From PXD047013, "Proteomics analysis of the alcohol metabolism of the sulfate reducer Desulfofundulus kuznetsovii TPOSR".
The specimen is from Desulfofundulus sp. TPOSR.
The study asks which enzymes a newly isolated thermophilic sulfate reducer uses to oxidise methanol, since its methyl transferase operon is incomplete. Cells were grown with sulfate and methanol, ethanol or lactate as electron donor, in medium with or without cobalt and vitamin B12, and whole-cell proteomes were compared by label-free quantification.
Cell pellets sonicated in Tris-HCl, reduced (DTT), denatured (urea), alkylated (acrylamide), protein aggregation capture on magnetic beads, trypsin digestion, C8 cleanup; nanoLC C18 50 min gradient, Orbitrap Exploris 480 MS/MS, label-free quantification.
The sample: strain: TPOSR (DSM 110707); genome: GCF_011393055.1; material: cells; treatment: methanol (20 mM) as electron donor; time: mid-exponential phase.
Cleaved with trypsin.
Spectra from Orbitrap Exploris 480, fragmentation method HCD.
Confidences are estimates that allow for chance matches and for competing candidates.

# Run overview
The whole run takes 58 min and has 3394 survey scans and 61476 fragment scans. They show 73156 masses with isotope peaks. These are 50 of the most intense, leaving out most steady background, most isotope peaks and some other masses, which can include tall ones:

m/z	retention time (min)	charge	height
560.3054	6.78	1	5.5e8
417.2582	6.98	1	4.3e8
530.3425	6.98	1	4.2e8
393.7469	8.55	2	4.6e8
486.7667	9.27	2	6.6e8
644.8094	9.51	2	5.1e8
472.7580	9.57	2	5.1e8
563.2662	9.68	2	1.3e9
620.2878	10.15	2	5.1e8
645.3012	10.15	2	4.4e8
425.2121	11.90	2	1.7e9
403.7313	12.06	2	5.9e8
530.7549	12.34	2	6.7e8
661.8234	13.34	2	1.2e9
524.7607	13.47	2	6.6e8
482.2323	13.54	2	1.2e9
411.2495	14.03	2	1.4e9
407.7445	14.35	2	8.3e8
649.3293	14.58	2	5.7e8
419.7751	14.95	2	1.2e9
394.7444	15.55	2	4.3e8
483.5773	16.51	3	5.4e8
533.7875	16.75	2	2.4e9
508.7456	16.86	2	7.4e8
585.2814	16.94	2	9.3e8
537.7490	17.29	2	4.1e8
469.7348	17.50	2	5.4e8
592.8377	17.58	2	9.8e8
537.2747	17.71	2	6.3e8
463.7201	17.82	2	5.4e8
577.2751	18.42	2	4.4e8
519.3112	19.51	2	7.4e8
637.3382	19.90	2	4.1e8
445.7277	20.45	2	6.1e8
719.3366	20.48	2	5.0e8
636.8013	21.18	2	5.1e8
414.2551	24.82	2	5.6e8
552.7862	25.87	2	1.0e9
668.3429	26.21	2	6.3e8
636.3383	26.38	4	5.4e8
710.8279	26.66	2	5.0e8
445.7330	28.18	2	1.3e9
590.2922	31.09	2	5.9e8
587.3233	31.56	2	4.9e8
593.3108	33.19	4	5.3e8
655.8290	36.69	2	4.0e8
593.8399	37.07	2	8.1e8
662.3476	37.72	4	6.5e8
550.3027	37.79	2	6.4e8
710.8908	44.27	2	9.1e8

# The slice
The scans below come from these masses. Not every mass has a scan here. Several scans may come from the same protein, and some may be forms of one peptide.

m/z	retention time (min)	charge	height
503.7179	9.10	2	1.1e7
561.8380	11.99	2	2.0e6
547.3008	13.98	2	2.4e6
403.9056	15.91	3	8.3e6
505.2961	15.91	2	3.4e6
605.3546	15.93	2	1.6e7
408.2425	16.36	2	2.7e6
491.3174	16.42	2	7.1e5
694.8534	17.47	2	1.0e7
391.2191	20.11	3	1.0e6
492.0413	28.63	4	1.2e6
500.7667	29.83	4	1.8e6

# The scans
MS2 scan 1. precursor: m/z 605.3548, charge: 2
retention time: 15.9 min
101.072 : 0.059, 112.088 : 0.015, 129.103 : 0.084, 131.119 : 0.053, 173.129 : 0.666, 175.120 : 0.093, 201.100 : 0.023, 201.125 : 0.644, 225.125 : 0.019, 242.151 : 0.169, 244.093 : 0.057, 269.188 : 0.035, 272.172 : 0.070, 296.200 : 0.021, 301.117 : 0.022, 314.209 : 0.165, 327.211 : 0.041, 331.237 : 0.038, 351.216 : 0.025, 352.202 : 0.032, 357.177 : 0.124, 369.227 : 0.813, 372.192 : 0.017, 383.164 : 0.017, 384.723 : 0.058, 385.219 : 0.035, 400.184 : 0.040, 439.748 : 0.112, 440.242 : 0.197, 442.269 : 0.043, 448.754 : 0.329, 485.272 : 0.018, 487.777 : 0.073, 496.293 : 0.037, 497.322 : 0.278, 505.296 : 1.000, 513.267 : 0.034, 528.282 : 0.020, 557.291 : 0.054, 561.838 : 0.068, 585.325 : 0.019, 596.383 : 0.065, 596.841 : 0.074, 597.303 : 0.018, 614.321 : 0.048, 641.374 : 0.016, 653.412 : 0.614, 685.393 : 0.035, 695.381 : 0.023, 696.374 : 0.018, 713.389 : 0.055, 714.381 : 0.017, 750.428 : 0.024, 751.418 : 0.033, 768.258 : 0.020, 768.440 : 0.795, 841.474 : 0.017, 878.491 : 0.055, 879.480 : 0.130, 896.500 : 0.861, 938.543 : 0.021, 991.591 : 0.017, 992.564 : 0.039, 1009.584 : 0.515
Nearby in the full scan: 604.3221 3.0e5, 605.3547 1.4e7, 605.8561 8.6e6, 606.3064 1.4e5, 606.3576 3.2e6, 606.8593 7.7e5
Marked peaks:
175.120: y(1) +R
272.172: y(2) +P
369.227: y(3) +P
497.322: y(4) +K
653.412: y(6) +GV
327.211: y(6)²⁺
768.440: y(7) +D
384.723: y(7)²⁺
896.500: y(8) +Q
448.754: y(8)²⁺
1009.584: y(9) +I
505.296: y(9)²⁺
561.838: y(10)²⁺ +I
201.125: b(2) +SI
314.209: b(3) +I
442.269: b(4) +Q
557.291: b(5) +D
614.321: b(6) +G
713.389: b(7) +V
938.543: b(9) +KP
351.216: y(3)-H2O
352.202: y(3)-NH3
750.428: y(7)-H2O
751.418: y(7)-NH3
878.491: y(8)-H2O
879.480: y(8)-NH3
439.748: y(8)-H2O²⁺
440.242: y(8)-NH3²⁺
992.564: y(9)-NH3
496.293: y(9)-H2O²⁺
296.200: b(3)-H2O
695.381: b(7)-H2O
173.129: a(2)
685.393: a(7)
596.841: prec-NH3²⁺
242.151: internal-IQ
244.093: internal-QD
301.117: internal-QDG
357.177: internal-IQD
400.184: internal-QDGV
101.072: immonium Q
112.088: immonium R-NH3
Matches:
* SIIQDGVKPPR (99%)
Source protein: sulfate adenylyltransferase (SAMN02745219_03055, A0A1M6L4S9, Desulfofundulus thermosubterraneus)

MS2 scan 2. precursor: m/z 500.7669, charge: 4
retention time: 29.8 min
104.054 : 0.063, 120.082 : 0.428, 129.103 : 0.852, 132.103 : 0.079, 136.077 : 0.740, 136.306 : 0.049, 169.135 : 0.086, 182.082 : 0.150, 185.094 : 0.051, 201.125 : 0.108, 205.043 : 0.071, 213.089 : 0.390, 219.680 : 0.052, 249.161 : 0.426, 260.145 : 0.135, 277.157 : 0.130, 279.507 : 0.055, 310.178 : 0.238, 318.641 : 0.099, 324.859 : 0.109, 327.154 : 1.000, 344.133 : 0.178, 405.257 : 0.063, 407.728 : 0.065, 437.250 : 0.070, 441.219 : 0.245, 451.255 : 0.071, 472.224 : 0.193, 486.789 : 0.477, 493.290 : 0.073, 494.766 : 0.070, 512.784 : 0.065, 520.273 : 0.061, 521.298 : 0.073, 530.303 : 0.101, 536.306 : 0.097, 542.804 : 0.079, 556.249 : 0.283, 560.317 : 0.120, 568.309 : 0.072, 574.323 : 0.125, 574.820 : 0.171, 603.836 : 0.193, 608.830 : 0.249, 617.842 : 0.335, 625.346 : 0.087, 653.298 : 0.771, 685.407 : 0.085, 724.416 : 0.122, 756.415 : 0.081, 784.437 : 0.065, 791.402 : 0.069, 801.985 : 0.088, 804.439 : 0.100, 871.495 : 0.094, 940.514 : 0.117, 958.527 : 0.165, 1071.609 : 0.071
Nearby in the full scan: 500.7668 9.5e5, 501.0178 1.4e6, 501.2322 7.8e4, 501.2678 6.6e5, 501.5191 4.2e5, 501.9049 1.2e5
Marked peaks:
182.082: y(1) +Y
310.178: y(2) +K
441.219: y(3) +M
556.249: y(4) +D
653.298: y(5) +P
327.154: y(5)²⁺
277.157: b(2) +YL
405.257: b(3) +K
804.439: b(6) +ERN
451.255: b(7)²⁺ +P
574.323: b(9)²⁺ +VF
617.842: b(10)²⁺ +S
318.641: y(5)-NH3²⁺
608.830: b(10)-H2O²⁺
249.161: a(2)
185.094: internal-PD-CO
201.125: internal-SL
213.089: internal-PD
260.145: internal-MK
344.133: internal-PDM
472.224: internal-PDMK
104.054: immonium M
120.082: immonium F
136.077: immonium Y
574.820: b(9)²⁺ isotope
Matches:
* YLKERNPVFSLPDMKY (99%)
Source protein: sulfate adenylyltransferase (SAMN02745219_03055, A0A1M6L4S9, Desulfofundulus thermosubterraneus)

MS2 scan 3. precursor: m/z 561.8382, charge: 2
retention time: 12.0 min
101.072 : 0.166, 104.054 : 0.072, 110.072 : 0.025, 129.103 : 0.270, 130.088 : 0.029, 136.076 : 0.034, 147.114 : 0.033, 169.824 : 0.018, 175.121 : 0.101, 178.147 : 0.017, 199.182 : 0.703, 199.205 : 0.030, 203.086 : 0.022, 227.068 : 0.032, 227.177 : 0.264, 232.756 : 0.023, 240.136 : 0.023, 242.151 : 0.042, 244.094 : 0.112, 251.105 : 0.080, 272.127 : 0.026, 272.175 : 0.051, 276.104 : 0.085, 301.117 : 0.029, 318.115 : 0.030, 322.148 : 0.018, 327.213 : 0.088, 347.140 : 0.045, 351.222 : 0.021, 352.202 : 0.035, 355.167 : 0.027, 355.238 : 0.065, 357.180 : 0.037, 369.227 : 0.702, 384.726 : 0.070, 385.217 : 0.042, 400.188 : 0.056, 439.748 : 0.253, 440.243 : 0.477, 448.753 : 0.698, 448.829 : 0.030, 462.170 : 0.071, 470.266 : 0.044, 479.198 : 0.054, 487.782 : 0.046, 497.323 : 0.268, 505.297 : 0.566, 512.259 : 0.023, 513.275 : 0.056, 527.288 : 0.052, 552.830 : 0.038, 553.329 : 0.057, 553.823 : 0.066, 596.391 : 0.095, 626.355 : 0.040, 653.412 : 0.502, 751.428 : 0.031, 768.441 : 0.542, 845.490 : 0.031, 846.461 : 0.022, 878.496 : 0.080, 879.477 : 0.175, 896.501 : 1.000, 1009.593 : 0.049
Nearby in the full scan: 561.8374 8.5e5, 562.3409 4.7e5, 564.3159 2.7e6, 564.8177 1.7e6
Against scan 1, this peptide measures about 87.03 Da lighter. Recurring here: scan 1's y(6), y(6)²⁺, y(7), y(7)²⁺, y(8), y(8)²⁺, y(9) and y(9)²⁺. Moved by the same mass: scan 1's b(3) to 227.177 (b(2) here), b(4) to 355.238 (b(3) here), b(5) to 470.266 (b(4) here), b(6) to 527.288 (b(5) here), b(7) to 626.355 (b(6) here).
Marked peaks:
175.121: y(1) +R
272.175: y(2) +P
369.227: y(3) +P
497.323: y(4) +K
596.391: y(5) +V
653.412: y(6) +G
327.213: y(6)²⁺
768.441: y(7) +D
384.726: y(7)²⁺
896.501: y(8) +Q
448.753: y(8)²⁺
1009.593: y(9) +I
505.297: y(9)²⁺
227.177: b(2) +II
355.238: b(3) +Q
470.266: b(4) +D
527.288: b(5) +G
626.355: b(6) +V
352.202: y(3)-NH3
878.496: y(8)-H2O
879.477: y(8)-NH3
439.748: y(8)-H2O²⁺
440.243: y(8)-NH3²⁺
199.182: a(2)
552.830: prec-H2O²⁺
553.329: prec-NH3²⁺
242.151: internal-IQ
244.094: internal-QD
272.127: internal-DGV
301.117: internal-QDG
357.180: internal-IQD
400.188: internal-QDGV
101.072: immonium Q
Matches:
* IIQDGVKPPR (99%)
Source protein: sulfate adenylyltransferase (SAMN02745219_03055, A0A1M6L4S9, Desulfofundulus thermosubterraneus)

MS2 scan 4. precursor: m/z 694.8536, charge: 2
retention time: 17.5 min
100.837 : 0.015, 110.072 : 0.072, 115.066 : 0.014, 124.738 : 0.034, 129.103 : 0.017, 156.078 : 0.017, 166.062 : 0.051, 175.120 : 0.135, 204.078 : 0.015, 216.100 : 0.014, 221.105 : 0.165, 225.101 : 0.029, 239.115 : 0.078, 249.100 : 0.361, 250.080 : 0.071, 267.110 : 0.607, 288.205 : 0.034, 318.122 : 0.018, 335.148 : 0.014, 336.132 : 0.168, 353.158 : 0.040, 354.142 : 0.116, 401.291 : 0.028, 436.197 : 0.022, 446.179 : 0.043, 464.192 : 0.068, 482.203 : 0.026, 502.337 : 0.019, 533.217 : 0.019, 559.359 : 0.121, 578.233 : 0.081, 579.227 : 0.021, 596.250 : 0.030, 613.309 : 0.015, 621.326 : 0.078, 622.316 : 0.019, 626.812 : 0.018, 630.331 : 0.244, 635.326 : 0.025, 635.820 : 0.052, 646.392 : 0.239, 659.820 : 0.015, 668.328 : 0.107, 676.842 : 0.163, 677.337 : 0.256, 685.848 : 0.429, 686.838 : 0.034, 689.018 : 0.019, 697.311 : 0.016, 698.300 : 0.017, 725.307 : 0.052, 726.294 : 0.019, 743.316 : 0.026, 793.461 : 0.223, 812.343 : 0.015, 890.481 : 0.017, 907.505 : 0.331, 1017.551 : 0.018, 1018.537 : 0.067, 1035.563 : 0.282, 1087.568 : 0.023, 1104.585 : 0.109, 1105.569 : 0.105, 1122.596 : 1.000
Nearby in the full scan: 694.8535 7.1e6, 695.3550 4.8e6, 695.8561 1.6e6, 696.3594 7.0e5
Marked peaks:
175.120: y(1) +R
288.205: y(2) +I
401.291: y(3) +L
502.337: y(4) +T
559.359: y(5) +G
646.392: y(6) +S
793.461: y(7) +F
907.505: y(8) +N
1035.563: y(9) +Q
1122.596: y(10) +S
630.331: y(11)²⁺ +H
267.110: b(2) +EH
354.142: b(3) +S
482.203: b(4) +Q
596.250: b(5) +N
743.316: b(6) +F
890.481: y(8)-NH3
1017.551: y(9)-H2O
1018.537: y(9)-NH3
1104.585: y(10)-H2O
1105.569: y(10)-NH3
621.326: y(11)-H2O²⁺
249.100: b(2)-H2O
336.132: b(3)-H2O
464.192: b(4)-H2O
578.233: b(5)-H2O
725.307: b(6)-H2O
726.294: b(6)-NH3
812.343: b(7)-H2O
239.115: a(2)
685.848: prec-H2O²⁺
216.100: internal-SQ
225.101: internal-HS
335.148: internal-HSQ-H2O
353.158: internal-HSQ
110.072: immonium H
Matches:
* EHSQNFSGTLIR (99%)
Source protein: sulfate adenylyltransferase (SAMN02745219_03055, A0A1M6L4S9, Desulfofundulus thermosubterraneus)

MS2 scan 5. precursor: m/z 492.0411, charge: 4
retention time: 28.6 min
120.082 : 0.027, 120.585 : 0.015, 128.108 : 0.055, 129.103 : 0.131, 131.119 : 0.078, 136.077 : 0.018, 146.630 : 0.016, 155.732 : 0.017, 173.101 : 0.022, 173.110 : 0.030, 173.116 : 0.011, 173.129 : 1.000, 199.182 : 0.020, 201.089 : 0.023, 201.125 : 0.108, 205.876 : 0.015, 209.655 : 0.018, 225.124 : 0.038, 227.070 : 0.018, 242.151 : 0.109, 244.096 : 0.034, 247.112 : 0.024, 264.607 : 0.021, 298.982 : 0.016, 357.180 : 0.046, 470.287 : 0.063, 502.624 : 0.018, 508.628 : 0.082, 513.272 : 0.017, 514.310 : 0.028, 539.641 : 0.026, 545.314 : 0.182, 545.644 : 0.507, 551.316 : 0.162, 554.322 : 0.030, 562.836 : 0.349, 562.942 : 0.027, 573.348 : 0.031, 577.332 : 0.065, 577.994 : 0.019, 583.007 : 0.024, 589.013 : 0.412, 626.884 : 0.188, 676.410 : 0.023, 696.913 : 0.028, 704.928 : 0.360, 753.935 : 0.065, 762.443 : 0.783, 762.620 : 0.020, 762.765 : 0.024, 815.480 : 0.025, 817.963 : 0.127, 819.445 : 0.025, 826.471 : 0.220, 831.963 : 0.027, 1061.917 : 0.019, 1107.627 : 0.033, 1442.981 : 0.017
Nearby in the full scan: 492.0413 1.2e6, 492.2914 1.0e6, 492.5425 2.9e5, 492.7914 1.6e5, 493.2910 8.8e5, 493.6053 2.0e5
Against scan 1, the neutral mass is about 755.44 Da heavier. The peaks in common include scan 1's b(2). Moved by the same mass, divided by the ion's charge: that scan's y(6)²⁺ to 704.928 (y(12)²⁺ here), y(7)²⁺ to 762.443 (y(13)²⁺ here), y(8)²⁺ to 826.471 (y(14)²⁺ here).
Marked peaks:
514.310: y(8)²⁺
562.836: y(9)²⁺ +P
626.884: y(10)²⁺ +K
676.410: y(11)²⁺ +V
704.928: y(12)²⁺ +G
470.287: y(12)³⁺
762.443: y(13)²⁺ +D
508.628: y(13)³⁺
826.471: y(14)²⁺ +Q
551.316: y(14)³⁺
589.013: y(15)³⁺ +I
201.125: b(2) +SI
1107.627: y(9)-NH3
554.322: y(9)-NH3²⁺
753.935: y(13)-NH3²⁺
817.963: y(14)-NH3²⁺
173.129: a(2)
242.151: internal-IQ
244.096: internal-QD
357.180: internal-IQD
120.082: immonium F
Matches:
* SIIQDGVKPPRLIFRPE (99%)
Source protein: sulfate adenylyltransferase (SAMN02745219_03055, A0A1M6L4S9, Desulfofundulus thermosubterraneus)

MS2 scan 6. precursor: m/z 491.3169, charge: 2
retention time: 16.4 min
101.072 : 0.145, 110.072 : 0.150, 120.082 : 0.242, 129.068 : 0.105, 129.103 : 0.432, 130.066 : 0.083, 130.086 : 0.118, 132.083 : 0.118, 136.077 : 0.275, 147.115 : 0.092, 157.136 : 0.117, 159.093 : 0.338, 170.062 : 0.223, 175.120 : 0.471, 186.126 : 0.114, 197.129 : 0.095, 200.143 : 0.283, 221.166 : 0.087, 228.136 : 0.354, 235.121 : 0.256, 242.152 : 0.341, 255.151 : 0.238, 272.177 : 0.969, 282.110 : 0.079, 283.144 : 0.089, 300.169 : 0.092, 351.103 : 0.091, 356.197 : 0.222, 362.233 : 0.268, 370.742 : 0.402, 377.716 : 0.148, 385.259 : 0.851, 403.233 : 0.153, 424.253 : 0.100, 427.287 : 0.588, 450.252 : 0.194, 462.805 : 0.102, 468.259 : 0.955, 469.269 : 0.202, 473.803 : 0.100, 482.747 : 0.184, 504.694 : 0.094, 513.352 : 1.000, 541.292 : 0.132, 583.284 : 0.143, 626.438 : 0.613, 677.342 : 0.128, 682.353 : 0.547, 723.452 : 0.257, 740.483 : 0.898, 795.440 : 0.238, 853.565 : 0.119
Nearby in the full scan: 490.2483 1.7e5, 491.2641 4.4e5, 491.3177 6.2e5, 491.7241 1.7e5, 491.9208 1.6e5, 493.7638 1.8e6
Marked peaks:
175.120: y(1) +R
385.259: y(3) +PI
513.352: y(4) +K
626.438: y(5) +I
740.483: y(6) +N
370.742: y(6)²⁺
853.565: y(7) +L
427.287: y(7)²⁺
462.805: y(8)²⁺ +A
129.068: b(2) +GA
242.152: b(3) +L
356.197: b(4) +N
723.452: y(6)-NH3
362.233: y(6)-NH3²⁺
101.072: a(2)
228.136: internal-LN
Matches:
* GALNIKPIR (99%)
Source protein: sulfate adenylyltransferase (SAMN02745219_03055, A0A1M6L4S9, Desulfofundulus thermosubterraneus)

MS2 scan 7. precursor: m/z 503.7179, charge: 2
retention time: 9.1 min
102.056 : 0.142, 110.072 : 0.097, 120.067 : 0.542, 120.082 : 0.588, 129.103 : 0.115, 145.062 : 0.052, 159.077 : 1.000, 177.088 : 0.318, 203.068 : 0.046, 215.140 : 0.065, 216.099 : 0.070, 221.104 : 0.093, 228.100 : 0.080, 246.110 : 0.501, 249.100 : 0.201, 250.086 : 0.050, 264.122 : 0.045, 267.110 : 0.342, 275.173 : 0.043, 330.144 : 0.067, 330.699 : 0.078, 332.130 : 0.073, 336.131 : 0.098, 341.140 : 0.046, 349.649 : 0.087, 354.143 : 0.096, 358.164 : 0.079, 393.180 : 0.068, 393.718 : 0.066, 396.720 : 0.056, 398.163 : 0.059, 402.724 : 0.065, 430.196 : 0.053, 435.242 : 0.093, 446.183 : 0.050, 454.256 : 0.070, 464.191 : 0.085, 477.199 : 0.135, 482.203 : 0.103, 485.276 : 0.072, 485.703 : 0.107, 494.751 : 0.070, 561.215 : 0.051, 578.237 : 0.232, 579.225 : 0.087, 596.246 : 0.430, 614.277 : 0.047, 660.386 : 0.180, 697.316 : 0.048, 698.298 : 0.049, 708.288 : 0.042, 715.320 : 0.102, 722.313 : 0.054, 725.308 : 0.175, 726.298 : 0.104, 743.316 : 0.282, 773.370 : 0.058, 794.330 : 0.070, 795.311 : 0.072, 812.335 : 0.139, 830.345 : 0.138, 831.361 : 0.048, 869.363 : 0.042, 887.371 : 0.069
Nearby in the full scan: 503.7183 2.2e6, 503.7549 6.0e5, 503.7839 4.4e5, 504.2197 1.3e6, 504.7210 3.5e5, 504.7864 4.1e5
Compared with scan 4, this peptide measures about 382.27 Da lighter. The peaks in common include scan 4's b(2), b(3), b(4), b(5) and b(6). Shifted by that mass: scan 4's y(4) to 120.067 (y(1) here), y(5) to 177.088 (y(2) here), y(6) to 264.122 (y(3) here).
Marked peaks:
120.067: y(1) +T
177.088: y(2) +G
264.122: y(3) +S
267.110: b(2) +EH
354.143: b(3) +S
482.203: b(4) +Q
596.246: b(5) +N
743.316: b(6) +F
830.345: b(7) +S
887.371: b(8) +G
159.077: y(2)-H2O
246.110: y(3)-H2O
393.180: y(4)-H2O
722.313: y(7)-H2O
430.196: y(8)-H2O²⁺
249.100: b(2)-H2O
336.131: b(3)-H2O
464.191: b(4)-H2O
578.237: b(5)-H2O
579.225: b(5)-NH3
725.308: b(6)-H2O
812.335: b(7)-H2O
869.363: b(8)-H2O
102.056: a(1)
715.320: a(6)
145.062: internal-SG
216.099: internal-SQ
330.144: internal-SQN
110.072: immonium H
120.082: immonium F
Matches:
* EHSQNFSGT (99%)
Source protein: sulfate adenylyltransferase (SAMN02745219_03055, A0A1M6L4S9, Desulfofundulus thermosubterraneus)

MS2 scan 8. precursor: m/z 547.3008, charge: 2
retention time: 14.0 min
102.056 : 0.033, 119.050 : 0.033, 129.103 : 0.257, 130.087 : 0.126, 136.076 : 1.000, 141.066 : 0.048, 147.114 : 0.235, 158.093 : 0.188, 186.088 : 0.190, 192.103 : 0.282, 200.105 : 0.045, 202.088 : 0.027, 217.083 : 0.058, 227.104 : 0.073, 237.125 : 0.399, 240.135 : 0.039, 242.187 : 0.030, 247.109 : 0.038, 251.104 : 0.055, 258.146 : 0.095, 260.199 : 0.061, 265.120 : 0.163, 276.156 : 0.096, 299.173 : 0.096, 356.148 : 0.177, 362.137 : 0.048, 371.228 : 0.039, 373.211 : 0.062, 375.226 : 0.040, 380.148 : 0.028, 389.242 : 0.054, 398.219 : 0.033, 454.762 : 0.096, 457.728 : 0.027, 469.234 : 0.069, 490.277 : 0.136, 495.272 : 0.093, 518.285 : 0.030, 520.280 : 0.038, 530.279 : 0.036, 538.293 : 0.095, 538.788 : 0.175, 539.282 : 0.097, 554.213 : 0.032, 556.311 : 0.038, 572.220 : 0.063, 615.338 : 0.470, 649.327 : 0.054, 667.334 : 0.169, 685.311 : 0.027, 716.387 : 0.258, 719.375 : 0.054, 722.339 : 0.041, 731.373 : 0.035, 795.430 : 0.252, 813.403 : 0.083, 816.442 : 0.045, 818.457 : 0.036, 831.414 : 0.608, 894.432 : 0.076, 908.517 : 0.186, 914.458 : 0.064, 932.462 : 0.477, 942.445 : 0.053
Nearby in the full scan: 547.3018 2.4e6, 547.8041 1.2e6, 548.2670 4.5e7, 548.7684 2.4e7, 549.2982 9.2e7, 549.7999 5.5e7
Marked peaks:
147.114: y(1) +K
276.156: y(2) +E
375.226: y(3) +V
538.293: y(4) +Y
667.334: y(5) +E
795.430: y(6) +K
398.219: y(6)²⁺
908.517: y(7) +L
454.762: y(7)²⁺
490.277: y(8)²⁺ +A
186.088: b(2) +NA
299.173: b(3) +L
556.311: b(5) +KE
719.375: b(6) +Y
818.457: b(7) +V
129.103: y(1)-H2O
130.087: y(1)-NH3
258.146: y(2)-H2O
520.280: y(4)-H2O
649.327: y(5)-H2O
539.282: b(5)-NH3
158.093: a(2)
538.788: prec-NH3²⁺
242.187: internal-LK
371.228: internal-LKE
102.056: immonium E
136.076: immonium Y
Matches:
* NALKEYVEK (99%)
Source protein: Ribosome hibernation promoting factor (raiA, A0A6N7ISY1, Desulfofundulus thermobenzoicus)

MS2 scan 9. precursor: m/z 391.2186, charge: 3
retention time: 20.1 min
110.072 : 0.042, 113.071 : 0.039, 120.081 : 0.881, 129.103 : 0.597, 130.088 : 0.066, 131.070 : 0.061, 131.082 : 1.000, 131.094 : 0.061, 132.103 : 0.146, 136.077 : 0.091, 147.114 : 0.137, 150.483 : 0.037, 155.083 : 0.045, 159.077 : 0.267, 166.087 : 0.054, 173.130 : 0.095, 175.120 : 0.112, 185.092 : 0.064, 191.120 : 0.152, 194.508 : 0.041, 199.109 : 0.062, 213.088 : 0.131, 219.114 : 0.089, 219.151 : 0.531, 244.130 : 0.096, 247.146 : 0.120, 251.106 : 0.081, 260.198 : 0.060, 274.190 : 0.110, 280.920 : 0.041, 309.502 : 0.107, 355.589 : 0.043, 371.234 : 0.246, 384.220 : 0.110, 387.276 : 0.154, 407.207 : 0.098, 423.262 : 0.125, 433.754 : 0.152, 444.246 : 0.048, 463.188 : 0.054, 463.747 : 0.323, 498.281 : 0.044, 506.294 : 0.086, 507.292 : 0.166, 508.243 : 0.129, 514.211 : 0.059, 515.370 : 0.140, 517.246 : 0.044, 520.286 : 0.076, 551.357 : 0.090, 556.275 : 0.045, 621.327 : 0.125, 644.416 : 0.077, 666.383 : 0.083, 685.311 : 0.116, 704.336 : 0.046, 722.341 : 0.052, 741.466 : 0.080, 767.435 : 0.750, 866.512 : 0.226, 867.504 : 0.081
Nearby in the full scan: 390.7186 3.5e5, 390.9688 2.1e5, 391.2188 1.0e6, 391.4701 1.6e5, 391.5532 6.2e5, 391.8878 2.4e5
Marked peaks:
147.114: y(1) +K
260.198: y(2) +L
423.262: y(3) +Y
551.357: y(4) +K
666.383: y(5) +D
767.435: y(6) +T
384.220: y(6)²⁺
866.512: y(7) +V
433.754: y(7)²⁺
507.292: y(8)²⁺ +F
159.077: b(2) +SA
129.103: y(1)-H2O
130.088: y(1)-NH3
498.281: y(8)-H2O²⁺
131.082: a(2)
191.120: internal-AF-CO
219.114: internal-AF
219.151: internal-FV-CO
244.130: internal-DK
247.146: internal-FV
444.246: internal-VTDK
508.243: internal-TDKY
120.081: immonium F
136.077: immonium Y
Matches:
* SAFVTDKYLK (99%)
Source protein: sulfate adenylyltransferase (SAMN02745219_03055, A0A1M6L4S9, Desulfofundulus thermosubterraneus)

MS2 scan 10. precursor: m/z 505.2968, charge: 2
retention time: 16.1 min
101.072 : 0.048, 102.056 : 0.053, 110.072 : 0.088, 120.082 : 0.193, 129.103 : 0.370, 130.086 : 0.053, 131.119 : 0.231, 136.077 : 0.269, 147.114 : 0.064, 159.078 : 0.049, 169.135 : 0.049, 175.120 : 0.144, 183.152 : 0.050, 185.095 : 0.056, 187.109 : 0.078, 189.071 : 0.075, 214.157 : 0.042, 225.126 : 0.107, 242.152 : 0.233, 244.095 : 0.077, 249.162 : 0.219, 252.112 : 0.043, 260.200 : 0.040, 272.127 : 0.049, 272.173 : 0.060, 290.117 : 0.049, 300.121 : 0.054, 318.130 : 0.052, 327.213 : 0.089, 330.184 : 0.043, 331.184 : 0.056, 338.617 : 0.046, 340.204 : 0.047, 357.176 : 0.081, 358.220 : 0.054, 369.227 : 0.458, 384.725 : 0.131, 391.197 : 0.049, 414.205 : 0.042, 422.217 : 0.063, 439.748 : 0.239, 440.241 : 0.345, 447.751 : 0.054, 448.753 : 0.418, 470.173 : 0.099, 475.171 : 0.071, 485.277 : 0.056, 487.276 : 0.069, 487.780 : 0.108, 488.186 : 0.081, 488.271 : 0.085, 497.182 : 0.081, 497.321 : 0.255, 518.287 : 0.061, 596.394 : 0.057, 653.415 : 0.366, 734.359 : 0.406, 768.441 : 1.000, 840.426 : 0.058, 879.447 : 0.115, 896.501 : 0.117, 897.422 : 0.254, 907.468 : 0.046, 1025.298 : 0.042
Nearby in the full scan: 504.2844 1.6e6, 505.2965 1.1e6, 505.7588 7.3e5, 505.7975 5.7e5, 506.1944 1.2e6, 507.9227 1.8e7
Relative to scan 3, the neutral mass is about 113.08 Da lighter. Shared peaks include that scan's y(4), y(5), y(6), y(6)²⁺, y(7), y(7)²⁺, y(8) and y(8)²⁺. Shifted by that mass: that scan's b(3) to 242.152 (b(2) here), b(4) to 357.176 (b(3) here), b(5) to 414.205 (b(4) here).
Marked peaks:
175.120: y(1) +R
272.173: y(2) +P
369.227: y(3) +P
497.321: y(4) +K
249.162: y(4)²⁺
596.394: y(5) +V
653.415: y(6) +G
327.213: y(6)²⁺
768.441: y(7) +D
384.725: y(7)²⁺
896.501: y(8) +Q
448.753: y(8)²⁺
242.152: b(2) +IQ
357.176: b(3) +D
414.205: b(4) +G
439.748: y(8)-H2O²⁺
440.241: y(8)-NH3²⁺
225.126: b(2)-NH3
214.157: a(2)
244.095: internal-QD
272.127: internal-DGV
101.072: immonium Q
Matches:
* IQDGVKPPR (99%)
Source protein: sulfate adenylyltransferase (SAMN02745219_03055, A0A1M6L4S9, Desulfofundulus thermosubterraneus)

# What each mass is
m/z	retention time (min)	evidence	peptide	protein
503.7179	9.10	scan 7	EHSQNFSGT	sulfate adenylyltransferase (A0A1M6L4S9)
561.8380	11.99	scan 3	IIQDGVKPPR	sulfate adenylyltransferase (A0A1M6L4S9)
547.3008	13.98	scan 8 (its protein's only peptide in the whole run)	NALKEYVEK	raiA (rests on one peptide)
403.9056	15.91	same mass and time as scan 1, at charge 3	SIIQDGVKPPR	sulfate adenylyltransferase (A0A1M6L4S9)
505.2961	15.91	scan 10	IQDGVKPPR	sulfate adenylyltransferase (A0A1M6L4S9)
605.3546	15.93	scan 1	SIIQDGVKPPR	sulfate adenylyltransferase (A0A1M6L4S9)
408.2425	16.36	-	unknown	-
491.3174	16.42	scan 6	GALNIKPIR	sulfate adenylyltransferase (A0A1M6L4S9)
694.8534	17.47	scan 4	EHSQNFSGTLIR	sulfate adenylyltransferase (A0A1M6L4S9)
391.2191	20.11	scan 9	SAFVTDKYLK	sulfate adenylyltransferase (A0A1M6L4S9)
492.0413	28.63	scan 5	SIIQDGVKPPRLIFRPE	sulfate adenylyltransferase (A0A1M6L4S9)
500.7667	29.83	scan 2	YLKERNPVFSLPDMKY	sulfate adenylyltransferase (A0A1M6L4S9)

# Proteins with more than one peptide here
- Scans 1, 2, 3, 4, 5, 6, 7, 9 and 10: 9 peptides of sulfate adenylyltransferase (SAMN02745219_03055, A0A1M6L4S9, Desulfofundulus thermosubterraneus). These scans cover residues 323-331, 354-382 and 398-420 of its 420 residues.